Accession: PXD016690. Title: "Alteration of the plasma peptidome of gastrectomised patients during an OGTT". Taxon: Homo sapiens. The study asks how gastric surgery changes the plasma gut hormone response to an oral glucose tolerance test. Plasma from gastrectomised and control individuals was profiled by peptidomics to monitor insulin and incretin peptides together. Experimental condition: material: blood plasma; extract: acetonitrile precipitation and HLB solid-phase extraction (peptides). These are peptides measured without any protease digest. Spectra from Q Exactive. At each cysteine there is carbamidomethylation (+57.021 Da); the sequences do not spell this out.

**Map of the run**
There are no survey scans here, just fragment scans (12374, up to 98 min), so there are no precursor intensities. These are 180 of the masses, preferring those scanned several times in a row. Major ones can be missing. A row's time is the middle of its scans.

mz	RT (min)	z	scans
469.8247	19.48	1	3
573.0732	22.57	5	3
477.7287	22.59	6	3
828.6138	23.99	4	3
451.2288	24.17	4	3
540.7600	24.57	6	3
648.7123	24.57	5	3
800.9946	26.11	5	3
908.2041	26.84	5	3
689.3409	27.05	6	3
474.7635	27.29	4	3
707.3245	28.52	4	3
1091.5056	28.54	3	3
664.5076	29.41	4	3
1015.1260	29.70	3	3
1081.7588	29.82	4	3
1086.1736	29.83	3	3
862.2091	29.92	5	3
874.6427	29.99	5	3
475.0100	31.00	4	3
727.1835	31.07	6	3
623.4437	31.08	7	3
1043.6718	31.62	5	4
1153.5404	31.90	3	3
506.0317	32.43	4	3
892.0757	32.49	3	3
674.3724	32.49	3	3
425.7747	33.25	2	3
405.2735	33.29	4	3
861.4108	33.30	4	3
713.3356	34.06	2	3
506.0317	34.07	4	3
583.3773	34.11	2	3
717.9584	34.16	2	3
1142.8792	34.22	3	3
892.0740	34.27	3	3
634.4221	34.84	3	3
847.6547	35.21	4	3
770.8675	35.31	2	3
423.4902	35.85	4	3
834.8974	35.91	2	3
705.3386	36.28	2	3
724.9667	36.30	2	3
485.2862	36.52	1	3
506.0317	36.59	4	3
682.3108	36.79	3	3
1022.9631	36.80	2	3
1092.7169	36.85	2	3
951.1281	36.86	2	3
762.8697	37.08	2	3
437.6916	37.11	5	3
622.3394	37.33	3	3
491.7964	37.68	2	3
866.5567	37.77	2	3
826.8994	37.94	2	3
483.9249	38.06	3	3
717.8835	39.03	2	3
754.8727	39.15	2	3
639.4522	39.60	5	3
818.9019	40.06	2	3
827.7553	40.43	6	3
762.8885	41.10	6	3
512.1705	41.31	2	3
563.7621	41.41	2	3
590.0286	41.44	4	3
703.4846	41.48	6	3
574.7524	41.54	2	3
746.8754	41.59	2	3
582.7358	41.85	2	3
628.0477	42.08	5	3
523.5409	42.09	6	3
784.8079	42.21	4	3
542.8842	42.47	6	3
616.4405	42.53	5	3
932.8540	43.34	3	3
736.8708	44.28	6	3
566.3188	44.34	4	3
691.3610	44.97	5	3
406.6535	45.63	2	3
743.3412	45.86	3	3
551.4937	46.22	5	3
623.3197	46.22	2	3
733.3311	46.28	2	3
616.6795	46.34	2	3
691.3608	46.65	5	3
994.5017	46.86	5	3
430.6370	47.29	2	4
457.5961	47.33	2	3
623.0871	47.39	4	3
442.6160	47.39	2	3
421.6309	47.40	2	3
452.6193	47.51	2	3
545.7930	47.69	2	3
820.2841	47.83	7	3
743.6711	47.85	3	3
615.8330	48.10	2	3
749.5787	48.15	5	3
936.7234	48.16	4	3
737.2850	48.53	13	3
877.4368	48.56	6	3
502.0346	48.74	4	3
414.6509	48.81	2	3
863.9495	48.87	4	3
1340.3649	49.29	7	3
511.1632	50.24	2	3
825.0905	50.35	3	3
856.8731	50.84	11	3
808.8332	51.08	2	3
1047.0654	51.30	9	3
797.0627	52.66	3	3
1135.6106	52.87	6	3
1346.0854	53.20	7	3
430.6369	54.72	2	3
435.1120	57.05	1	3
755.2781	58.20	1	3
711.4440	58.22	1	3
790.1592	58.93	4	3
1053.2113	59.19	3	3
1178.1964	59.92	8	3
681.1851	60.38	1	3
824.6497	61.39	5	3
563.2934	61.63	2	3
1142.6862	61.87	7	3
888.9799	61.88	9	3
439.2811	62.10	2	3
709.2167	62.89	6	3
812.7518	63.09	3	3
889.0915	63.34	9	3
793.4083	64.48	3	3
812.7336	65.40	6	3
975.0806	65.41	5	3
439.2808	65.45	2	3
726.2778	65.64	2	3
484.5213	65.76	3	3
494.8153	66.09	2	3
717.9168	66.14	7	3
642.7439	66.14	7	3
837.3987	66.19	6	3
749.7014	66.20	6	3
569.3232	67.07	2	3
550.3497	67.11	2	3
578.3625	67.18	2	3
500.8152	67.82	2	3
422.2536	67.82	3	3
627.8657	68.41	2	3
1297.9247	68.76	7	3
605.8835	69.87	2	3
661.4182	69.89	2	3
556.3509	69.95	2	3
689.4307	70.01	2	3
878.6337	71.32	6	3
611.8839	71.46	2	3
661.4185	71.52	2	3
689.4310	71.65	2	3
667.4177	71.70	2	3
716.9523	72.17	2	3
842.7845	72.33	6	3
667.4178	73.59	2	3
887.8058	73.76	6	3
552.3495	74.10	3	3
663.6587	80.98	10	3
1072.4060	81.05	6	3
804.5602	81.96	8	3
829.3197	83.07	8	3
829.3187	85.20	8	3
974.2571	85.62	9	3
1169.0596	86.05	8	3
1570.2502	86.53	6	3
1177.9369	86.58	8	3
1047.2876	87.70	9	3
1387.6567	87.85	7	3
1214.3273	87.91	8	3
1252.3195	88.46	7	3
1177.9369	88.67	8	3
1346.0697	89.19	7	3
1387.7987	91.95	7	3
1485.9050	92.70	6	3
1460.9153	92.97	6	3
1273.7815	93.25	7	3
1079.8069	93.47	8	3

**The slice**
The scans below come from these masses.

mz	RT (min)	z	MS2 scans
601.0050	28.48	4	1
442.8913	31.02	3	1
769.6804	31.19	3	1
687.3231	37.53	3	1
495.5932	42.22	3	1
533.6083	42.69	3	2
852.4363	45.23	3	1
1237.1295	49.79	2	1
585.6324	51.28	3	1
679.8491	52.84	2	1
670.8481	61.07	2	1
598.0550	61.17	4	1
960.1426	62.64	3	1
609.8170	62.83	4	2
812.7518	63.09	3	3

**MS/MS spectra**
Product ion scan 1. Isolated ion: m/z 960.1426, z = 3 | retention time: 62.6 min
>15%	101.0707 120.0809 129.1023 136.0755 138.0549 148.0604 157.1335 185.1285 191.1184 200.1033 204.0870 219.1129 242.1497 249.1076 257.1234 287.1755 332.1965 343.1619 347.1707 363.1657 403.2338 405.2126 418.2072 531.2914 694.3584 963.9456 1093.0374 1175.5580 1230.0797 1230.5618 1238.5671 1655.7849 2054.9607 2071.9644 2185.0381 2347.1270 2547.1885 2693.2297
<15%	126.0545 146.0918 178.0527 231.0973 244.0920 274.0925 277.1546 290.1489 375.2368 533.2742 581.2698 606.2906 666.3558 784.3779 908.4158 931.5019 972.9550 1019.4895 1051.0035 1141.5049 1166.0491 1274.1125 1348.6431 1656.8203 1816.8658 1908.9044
Suggested sequence: IAFAQYLQQCPFEDHVKLVNEVTE
Match confidence: 90%
Peak assignments: 120.0809 [imm. F], 185.1285 [b2], 249.1076 [y2], 2054.9607 [y17-NH3], 2185.0381 [y18], 332.1965 [b3], 2547.1885 [y21], 2071.9644 [y17], 219.1129 [internal AF], 347.1707 [internal FAQ], 694.3584 [b6], 1093.0374 [y18²⁺], 157.1335 [a2], 148.0604 [y1], 403.2338 [b4], 101.0707 [imm. Q], 1230.0797 [y20-NH3²⁺], 343.1619 [internal VNE], 136.0755 [imm. Y], 200.1033 [internal AQ], 191.1184 [internal AF-CO], 418.2072 [internal AFAQ], 257.1234 [internal QQ], 531.2914 [b5], 405.2126 [internal QYL], 963.9456 [y16-NH3²⁺], 363.1657 [internal AQY], 242.1497 [internal LQ], 244.0920 [internal NE], 931.5019 [y8], 290.1489 [internal AFA], 1274.1125 [y21²⁺], 1166.0491 [y19-NH3²⁺], 231.0973 [y2-H2O], 375.2368 [a4], 908.4158 [y15²⁺], 533.2742 [internal QYLQ], 666.3558 [a6], 277.1546 [internal YL]

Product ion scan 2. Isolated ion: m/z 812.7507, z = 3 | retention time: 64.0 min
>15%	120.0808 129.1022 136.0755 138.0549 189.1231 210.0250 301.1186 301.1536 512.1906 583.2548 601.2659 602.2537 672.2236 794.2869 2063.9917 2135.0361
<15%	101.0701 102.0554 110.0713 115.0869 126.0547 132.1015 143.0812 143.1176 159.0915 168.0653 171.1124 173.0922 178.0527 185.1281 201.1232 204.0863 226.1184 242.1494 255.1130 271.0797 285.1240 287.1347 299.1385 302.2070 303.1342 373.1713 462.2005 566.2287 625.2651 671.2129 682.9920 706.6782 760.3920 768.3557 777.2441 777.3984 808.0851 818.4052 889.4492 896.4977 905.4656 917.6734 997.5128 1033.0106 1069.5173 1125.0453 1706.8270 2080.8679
Suggested sequence: DKETCFAEEGKKLVAASQAALGL
Match confidence: 90%
Peak assignments: 2135.0361 [b20], 120.0808 [imm. F], 2063.9917 [b19], 189.1231 [y2], 171.1124 [y2-H2O], 132.1015 [y1], 302.2070 [y3], 101.0701 [imm. Q], 102.0554 [imm. E], 226.1184 [b2-H2O], 1706.8270 [b15], 287.1347 [internal ASQ], 818.4052 [b14²⁺], 889.4492 [b16²⁺], 373.1713 [b3], 242.1494 [internal VAA]

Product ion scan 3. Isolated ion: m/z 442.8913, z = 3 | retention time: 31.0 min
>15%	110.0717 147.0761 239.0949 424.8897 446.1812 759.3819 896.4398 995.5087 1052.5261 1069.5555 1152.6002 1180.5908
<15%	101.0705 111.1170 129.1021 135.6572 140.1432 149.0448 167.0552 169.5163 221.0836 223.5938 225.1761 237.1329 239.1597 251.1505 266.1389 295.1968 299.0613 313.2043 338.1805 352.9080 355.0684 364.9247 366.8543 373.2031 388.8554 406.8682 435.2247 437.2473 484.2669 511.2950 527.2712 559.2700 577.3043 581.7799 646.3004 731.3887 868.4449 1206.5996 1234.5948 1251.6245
Suggested sequence: RECISIHVGQAG
Match confidence: 99%
Peak assignments: 896.4398 [b7], 1180.5908 [b10], 110.0717 [imm. H], 1052.5261 [b9], 759.3819 [b6], 995.5087 [b8], 1152.6002 [a10], 446.1812 [b3], 147.0761 [y2], 868.4449 [a7], 1251.6245 [b11], 731.3887 [a6], 1234.5948 [b11-NH3], 559.2700 [b4], 237.1329 [internal HV], 101.0705 [imm. Q], 223.5938 [b3²⁺], 646.3004 [b5], 437.2473 [internal SIHV], 338.1805 [internal SIH], 251.1505 [internal IH]

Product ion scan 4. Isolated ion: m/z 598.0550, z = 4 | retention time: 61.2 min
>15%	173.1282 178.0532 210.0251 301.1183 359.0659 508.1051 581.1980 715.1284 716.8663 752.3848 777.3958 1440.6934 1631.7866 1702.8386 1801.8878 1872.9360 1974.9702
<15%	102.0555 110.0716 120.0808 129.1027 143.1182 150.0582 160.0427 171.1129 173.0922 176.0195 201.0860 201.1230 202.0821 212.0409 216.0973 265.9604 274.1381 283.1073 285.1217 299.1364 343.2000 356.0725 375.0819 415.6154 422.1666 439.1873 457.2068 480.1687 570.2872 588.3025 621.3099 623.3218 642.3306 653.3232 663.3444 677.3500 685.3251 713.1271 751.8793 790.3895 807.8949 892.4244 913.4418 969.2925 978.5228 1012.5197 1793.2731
Suggested sequence: LSNTTAVAEAWARLDHKFDLM
Match confidence: 99%
Peak assignments: 1702.8386 [y14], 1631.7866 [y13], 1872.9360 [y16], 1801.8878 [y15], 173.1282 [a2], 150.0582 [y1], 120.0808 [imm. F], 216.0973 [internal NT], 173.0922 [internal TA], 201.0860 [internal AE], 677.3500 [b13-H2O²⁺], 201.1230 [b2], 570.2872 [b6-H2O], 588.3025 [b6], 102.0555 [imm. E], 790.3895 [y6], 751.8793 [y12²⁺], 623.3218 [y10²⁺], 807.8949 [y13-NH3²⁺], 110.0716 [imm. H], 653.3232 [y5], 143.1182 [internal AV-CO], 202.0821 [internal SN], 171.1129 [internal AV], 274.1381 [internal TTA]

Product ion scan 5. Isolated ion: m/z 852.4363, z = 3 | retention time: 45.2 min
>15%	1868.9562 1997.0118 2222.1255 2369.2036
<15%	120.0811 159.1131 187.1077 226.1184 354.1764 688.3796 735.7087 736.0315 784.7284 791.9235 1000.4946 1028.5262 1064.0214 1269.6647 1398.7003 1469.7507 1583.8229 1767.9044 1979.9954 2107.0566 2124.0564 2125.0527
Suggested sequence: SVFPQQTGQLAELQPQDRAGARAS
Match confidence: 99%
Peak assignments: 2222.1255 [y21], 2369.2036 [y22], 1868.9562 [y18], 1997.0118 [y19], 1767.9044 [y17], 1469.7507 [y14], 120.0811 [imm. F], 226.1184 [internal PQ], 1979.9954 [y19-NH3], 2125.0527 [y20], 187.1077 [b2], 159.1131 [a2], 2107.0566 [y20-H2O], 1028.5262 [y10], 688.3796 [y7], 354.1764 [internal PQQ], 1398.7003 [y13], 1269.6647 [y12], 791.9235 [y15²⁺]

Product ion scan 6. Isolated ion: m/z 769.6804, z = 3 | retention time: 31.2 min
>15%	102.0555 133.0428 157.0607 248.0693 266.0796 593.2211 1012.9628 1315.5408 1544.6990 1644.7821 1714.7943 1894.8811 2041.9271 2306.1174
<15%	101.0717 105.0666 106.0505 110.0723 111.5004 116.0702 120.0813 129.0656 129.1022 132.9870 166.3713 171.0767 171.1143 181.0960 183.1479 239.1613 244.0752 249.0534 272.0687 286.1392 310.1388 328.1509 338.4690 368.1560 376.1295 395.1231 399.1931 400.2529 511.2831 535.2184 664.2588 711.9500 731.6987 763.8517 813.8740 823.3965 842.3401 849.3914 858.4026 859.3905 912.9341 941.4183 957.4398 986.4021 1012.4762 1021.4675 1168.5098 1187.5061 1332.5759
Suggested sequence: SCQVTHEGSTVEKTVAPTECS
Match confidence: 99%
Peak assignments: 133.0428 [imm. C(cam)], 266.0796 [y2], 2041.9271 [b19], 1714.7943 [b16], 593.2211 [y5], 248.0693 [b2], 1315.5408 [b12], 1544.6990 [b14], 1894.8811 [b18-H2O], 1012.9628 [b19-NH3²⁺], 102.0555 [imm. E], 310.1388 [internal PTE-H2O], 763.8517 [b14-H2O²⁺], 849.3914 [b16-NH3²⁺], 328.1509 [internal PTE], 813.8740 [b15-NH3²⁺], 957.4398 [y18-H2O²⁺], 1168.5098 [b11-H2O], 842.3401 [b7], 986.4021 [b9], 664.2588 [y6], 1012.4762 [b19-H2O²⁺], 101.0717 [imm. Q], 106.0505 [y1], 535.2184 [b10-H2O²⁺], 376.1295 [b3], 368.1560 [internal THE], 400.2529 [internal KTVA], 1021.4675 [b19²⁺], 110.0723 [imm. H], 395.1231 [y3]

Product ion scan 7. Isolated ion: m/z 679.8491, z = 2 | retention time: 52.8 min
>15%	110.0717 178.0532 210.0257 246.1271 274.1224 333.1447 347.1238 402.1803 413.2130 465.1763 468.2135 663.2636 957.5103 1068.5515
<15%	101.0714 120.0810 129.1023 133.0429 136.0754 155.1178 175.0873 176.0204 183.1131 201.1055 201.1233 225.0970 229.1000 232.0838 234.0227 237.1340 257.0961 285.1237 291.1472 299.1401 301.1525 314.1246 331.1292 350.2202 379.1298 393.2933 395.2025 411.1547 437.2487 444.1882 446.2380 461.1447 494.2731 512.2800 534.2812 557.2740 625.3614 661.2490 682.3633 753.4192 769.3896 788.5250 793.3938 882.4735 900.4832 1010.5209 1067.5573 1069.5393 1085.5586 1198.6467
Suggested sequence: CLQGFQIVHSLG
Match confidence: 99%
Peak assignments: 246.1271 [a2], 274.1224 [b2], 957.5103 [y9], 413.2130 [y4], 1068.5515 [y10-NH3], 402.1803 [b3], 110.0717 [imm. H], 120.0810 [imm. F], 133.0429 [a1], 1085.5586 [y10], 101.0714 [imm. Q], 512.2800 [y5], 183.1131 [internal SL-H2O], 225.0970 [internal HS], 201.1233 [internal SL], 237.1340 [internal VH], 625.3614 [y6], 1067.5573 [y10-H2O], 753.4192 [y7], 882.4735 [y8-H2O], 534.2812 [y10-H2O²⁺], 395.2025 [y4-H2O], 900.4832 [y8], 1198.6467 [y11], 494.2731 [y5-H2O], 446.2380 [internal LQGF], 437.2487 [internal IVHS]

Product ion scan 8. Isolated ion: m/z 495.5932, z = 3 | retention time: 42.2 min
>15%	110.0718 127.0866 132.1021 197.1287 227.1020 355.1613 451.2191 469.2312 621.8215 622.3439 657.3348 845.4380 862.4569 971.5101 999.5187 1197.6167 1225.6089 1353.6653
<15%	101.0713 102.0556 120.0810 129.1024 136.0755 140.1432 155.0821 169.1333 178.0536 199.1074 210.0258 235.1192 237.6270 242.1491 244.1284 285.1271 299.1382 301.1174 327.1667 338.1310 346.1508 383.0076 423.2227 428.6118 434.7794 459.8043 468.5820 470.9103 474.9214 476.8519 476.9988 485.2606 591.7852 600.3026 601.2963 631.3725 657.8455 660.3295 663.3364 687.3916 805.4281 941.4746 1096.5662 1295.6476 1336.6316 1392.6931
Suggested sequence: GPYRQLFHPEQL
Match confidence: 95%
Peak assignments: 999.5187 [b8], 1225.6089 [b10], 1353.6653 [b11], 127.0866 [a2], 110.0718 [imm. H], 1197.6167 [a10], 132.1021 [y1], 862.4569 [b7], 657.3348 [y10-NH3²⁺], 845.4380 [b7-NH3], 469.2312 [y4-NH3], 227.1020 [internal PE], 355.1613 [internal PEQ], 155.0821 [b2], 199.1074 [internal PE-CO], 1096.5662 [b9], 101.0713 [imm. Q], 1336.6316 [b11-NH3], 120.0810 [imm. F], 235.1192 [internal HP], 136.0755 [imm. Y], 423.2227 [b7-NH3²⁺], 242.1491 [y2-H2O], 237.6270 [b4²⁺], 102.0556 [imm. E]

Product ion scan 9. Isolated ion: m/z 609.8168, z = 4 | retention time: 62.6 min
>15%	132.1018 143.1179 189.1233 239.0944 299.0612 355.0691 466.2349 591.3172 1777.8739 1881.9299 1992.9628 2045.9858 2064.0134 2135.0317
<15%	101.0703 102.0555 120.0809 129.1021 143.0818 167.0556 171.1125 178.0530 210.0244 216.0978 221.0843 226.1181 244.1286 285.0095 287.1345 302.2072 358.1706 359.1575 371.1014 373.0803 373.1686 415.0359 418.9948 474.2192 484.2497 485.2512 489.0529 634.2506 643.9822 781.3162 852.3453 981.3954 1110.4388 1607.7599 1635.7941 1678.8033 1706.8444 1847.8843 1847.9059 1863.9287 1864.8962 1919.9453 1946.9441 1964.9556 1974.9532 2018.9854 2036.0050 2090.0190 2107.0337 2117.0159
Same neutral mass as scan 2, at another charge. Recurring here: that scan's b3, b15, b19, b20, y1, y2 and y3.
Suggested sequence: DKETCFAEEGKKLVAASQAALGL
Match confidence: 99%
Peak assignments: 189.1233 [y2], 2064.0134 [b19], 2135.0317 [b20], 132.1018 [y1], 1992.9628 [b18], 2045.9858 [b19-H2O], 1777.8739 [b16], 1974.9532 [b18-H2O], 171.1125 [y2-H2O], 2036.0050 [a19], 1706.8444 [b15], 2117.0159 [b20-H2O], 852.3453 [b7], 302.2072 [y3], 2107.0337 [a20], 216.0978 [internal SQ], 226.1181 [b2-H2O], 1864.8962 [b17], 120.0809 [imm. F], 781.3162 [b6], 981.3954 [b8], 287.1345 [internal ASQ], 101.0703 [imm. Q], 1635.7941 [b14], 1110.4388 [b9], 634.2506 [b5], 244.1286 [b2], 102.0555 [imm. E], 143.0818 [internal AA], 474.2192 [b4], 358.1706 [internal AASQ], 373.1686 [b3], 1847.8843 [b17-NH3]

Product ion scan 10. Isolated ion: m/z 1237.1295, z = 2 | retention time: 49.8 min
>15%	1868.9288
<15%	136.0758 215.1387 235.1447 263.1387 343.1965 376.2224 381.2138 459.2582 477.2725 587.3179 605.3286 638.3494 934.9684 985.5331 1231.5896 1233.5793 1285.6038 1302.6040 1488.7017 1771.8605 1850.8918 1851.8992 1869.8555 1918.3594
Suggested sequence: YVLTQPPSVSVAPGQTARITCGGN
Match confidence: 90%
Peak assignments: 1868.9288 [y19], 1231.5896 [y12], 263.1387 [b2], 1302.6040 [y13], 1851.8992 [y19-NH3], 1488.7017 [y15], 459.2582 [b4-H2O], 376.2224 [b3], 605.3286 [b5], 477.2725 [b4], 235.1447 [a2], 934.9684 [y19²⁺], 587.3179 [b5-H2O], 343.1965 [internal LTQ], 381.2138 [internal PPSV], 215.1387 [internal LT], 1771.8605 [y18], 1285.6038 [y13-NH3], 985.5331 [b9], 136.0758 [imm. Y]

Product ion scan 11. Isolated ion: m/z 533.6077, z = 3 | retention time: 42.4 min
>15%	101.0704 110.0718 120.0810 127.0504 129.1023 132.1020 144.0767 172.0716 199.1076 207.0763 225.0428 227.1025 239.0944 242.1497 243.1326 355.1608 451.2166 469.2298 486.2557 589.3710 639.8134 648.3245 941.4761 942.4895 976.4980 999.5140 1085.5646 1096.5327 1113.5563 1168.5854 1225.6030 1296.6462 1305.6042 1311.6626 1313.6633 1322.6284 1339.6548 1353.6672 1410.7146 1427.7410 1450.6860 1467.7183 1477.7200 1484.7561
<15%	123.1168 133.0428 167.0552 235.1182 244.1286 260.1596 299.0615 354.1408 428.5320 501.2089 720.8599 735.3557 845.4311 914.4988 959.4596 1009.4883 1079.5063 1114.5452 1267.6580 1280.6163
Compared with scan 8, this peptide measures about 114.04 Da heavier. Shared peaks include scan 8's y1. Shifted by that mass: scan 8's b7 to 976.4980 (b8 here), b8 to 1113.5563 (b9 here), b10 to 1339.6548 (b11 here), b11 to 1467.7183 (b12 here).
Suggested sequence: NGPYRQLFHPEQL
Match confidence: 99%
Peak assignments: 1339.6548 [b11], 1467.7183 [b12], 1322.6284 [b11-NH3], 110.0718 [imm. H], 355.1608 [internal PEQ], 120.0810 [imm. F], 1113.5563 [b9], 469.2298 [y4-NH3], 1096.5327 [b9-NH3], 1313.6633 [y10-NH3], 1410.7146 [y11-NH3], 132.1020 [y1], 1427.7410 [y11], 227.1025 [internal PE], 1450.6860 [b12-NH3], 1311.6626 [a11], 1085.5646 [a9], 144.0767 [a2], 243.1326 [y2-NH3], 486.2557 [y4], 172.0716 [b2], 101.0704 [imm. Q], 1484.7561 [y12], 242.1497 [y2-H2O], 976.4980 [b8], 199.1076 [internal PE-CO], 235.1182 [internal HP], 260.1596 [y2]

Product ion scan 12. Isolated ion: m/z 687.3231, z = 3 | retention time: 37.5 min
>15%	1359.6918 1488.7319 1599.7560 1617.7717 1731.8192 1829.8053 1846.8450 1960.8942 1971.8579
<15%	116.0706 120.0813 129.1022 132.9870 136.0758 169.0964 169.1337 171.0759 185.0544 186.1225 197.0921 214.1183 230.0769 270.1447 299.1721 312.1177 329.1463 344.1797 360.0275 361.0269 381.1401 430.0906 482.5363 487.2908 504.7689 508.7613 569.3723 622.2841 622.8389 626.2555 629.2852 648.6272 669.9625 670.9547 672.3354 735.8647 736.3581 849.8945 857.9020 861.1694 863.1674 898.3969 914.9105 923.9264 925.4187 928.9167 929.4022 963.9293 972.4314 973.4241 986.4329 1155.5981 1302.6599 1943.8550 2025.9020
Suggested sequence: VNDNEEGFFSARGHRPLD
Match confidence: 99%
Peak assignments: 1846.8450 [y16], 1359.6918 [y12], 1488.7319 [y13], 1960.8942 [y17], 1731.8192 [y15], 1617.7717 [y14], 1829.8053 [y16-NH3], 1599.7560 [y14-H2O], 1943.8550 [y17-NH3], 214.1183 [b2], 1302.6599 [y11], 1155.5981 [y10], 230.0769 [internal ND], 736.3581 [y13-NH3²⁺], 923.9264 [y16²⁺], 504.7689 [y9²⁺], 197.0921 [b2-NH3], 120.0813 [imm. F], 735.8647 [y13-H2O²⁺], 849.8945 [b15-H2O²⁺], 329.1463 [b3], 914.9105 [y16-H2O²⁺], 972.4314 [y17-NH3²⁺], 857.9020 [y15-NH3²⁺], 344.1797 [y3], 186.1225 [a2], 312.1177 [b3-NH3]

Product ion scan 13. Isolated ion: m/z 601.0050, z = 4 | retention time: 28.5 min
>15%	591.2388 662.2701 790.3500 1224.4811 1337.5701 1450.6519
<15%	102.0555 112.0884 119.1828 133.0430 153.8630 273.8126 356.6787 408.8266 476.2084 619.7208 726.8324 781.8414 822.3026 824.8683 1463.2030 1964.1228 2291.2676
Suggested sequence: KVHTECCHGDLLECADDRAD
Match confidence: 90%
Peak assignments: 1337.5701 [b11], 1224.4811 [b10], 1450.6519 [b12], 591.2388 [y5], 662.2701 [y6], 790.3500 [b13²⁺], 822.3026 [y7], 102.0555 [imm. E], 781.8414 [b13-NH3²⁺], 476.2084 [y4], 133.0430 [imm. C(cam)]

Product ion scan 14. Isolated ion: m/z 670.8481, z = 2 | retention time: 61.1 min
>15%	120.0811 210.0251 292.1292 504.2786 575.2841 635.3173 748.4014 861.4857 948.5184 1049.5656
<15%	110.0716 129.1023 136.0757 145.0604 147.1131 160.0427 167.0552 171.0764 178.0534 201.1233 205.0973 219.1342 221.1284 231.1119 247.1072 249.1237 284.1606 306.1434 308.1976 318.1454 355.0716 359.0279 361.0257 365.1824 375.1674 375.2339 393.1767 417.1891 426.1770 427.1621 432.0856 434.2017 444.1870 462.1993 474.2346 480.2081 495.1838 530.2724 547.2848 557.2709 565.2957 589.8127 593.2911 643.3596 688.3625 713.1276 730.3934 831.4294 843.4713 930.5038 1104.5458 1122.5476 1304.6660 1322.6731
Suggested sequence: SGFTSLLMERLS
Match confidence: 99%
Peak assignments: 748.4014 [y6], 120.0811 [imm. F], 635.3173 [y5], 948.5184 [y8], 1049.5656 [y9], 861.4857 [y7], 504.2786 [y4], 292.1292 [b3], 575.2841 [b6-H2O], 375.2339 [y3], 393.1767 [b4], 530.2724 [internal LMER], 375.1674 [b4-H2O], 730.3934 [y6-H2O], 249.1237 [internal FT], 462.1993 [b5-H2O], 1104.5458 [b10-H2O], 417.1891 [internal MER], 593.2911 [b6], 843.4713 [y7-H2O], 221.1284 [internal FT-CO], 306.1434 [internal GFT], 688.3625 [b7-H2O], 480.2081 [b5], 930.5038 [y8-H2O], 145.0604 [b2], 565.2957 [a6], 219.1342 [y2], 589.8127 [y10-H2O²⁺], 205.0973 [internal GF], 365.1824 [a4], 231.1119 [internal FT-H2O], 201.1233 [y2-H2O]

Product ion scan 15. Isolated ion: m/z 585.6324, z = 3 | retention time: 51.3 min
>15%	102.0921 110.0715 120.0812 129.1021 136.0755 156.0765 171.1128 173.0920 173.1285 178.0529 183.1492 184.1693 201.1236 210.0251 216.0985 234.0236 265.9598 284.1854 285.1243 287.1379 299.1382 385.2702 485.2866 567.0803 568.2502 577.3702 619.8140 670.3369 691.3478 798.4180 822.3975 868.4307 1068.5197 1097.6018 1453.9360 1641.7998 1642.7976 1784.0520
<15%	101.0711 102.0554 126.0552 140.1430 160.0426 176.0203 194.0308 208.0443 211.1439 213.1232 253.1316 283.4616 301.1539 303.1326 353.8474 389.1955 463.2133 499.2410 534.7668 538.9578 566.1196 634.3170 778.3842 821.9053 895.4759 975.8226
Compared with scan 4, this peptide measures about 634.32 Da lighter. Recurring here: that scan's b2. Shifted by that mass: that scan's y6 to 156.0765 (y1 here), y14 to 1068.5197 (y9 here).
Suggested sequence: LSNTTAVAEAWARLDH
Match confidence: 99%
Peak assignments: 156.0765 [y1], 110.0715 [imm. H], 1068.5197 [y9], 1642.7976 [y15 M+1], 173.1285 [a2], 1641.7998 [y15], 201.1236 [b2], 670.3369 [y12²⁺], 619.8140 [y11²⁺], 868.4307 [y7], 534.7668 [y9²⁺], 499.2410 [y8²⁺], 102.0554 [imm. E]

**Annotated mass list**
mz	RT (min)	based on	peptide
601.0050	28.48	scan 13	KVHTECCHGDLLECADDRAD
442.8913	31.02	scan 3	RECISIHVGQAG
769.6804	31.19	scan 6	SCQVTHEGSTVEKTVAPTECS
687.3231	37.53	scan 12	VNDNEEGFFSARGHRPLD
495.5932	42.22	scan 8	GPYRQLFHPEQL
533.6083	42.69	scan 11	NGPYRQLFHPEQL
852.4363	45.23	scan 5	SVFPQQTGQLAELQPQDRAGARAS
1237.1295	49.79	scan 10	YVLTQPPSVSVAPGQTARITCGGN
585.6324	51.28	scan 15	LSNTTAVAEAWARLDH
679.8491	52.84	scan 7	CLQGFQIVHSLG
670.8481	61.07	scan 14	SGFTSLLMERLS
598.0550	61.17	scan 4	LSNTTAVAEAWARLDHKFDLM
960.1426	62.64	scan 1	IAFAQYLQQCPFEDHVKLVNEVTE
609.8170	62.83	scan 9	DKETCFAEEGKKLVAASQAALGL
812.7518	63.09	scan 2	DKETCFAEEGKKLVAASQAALGL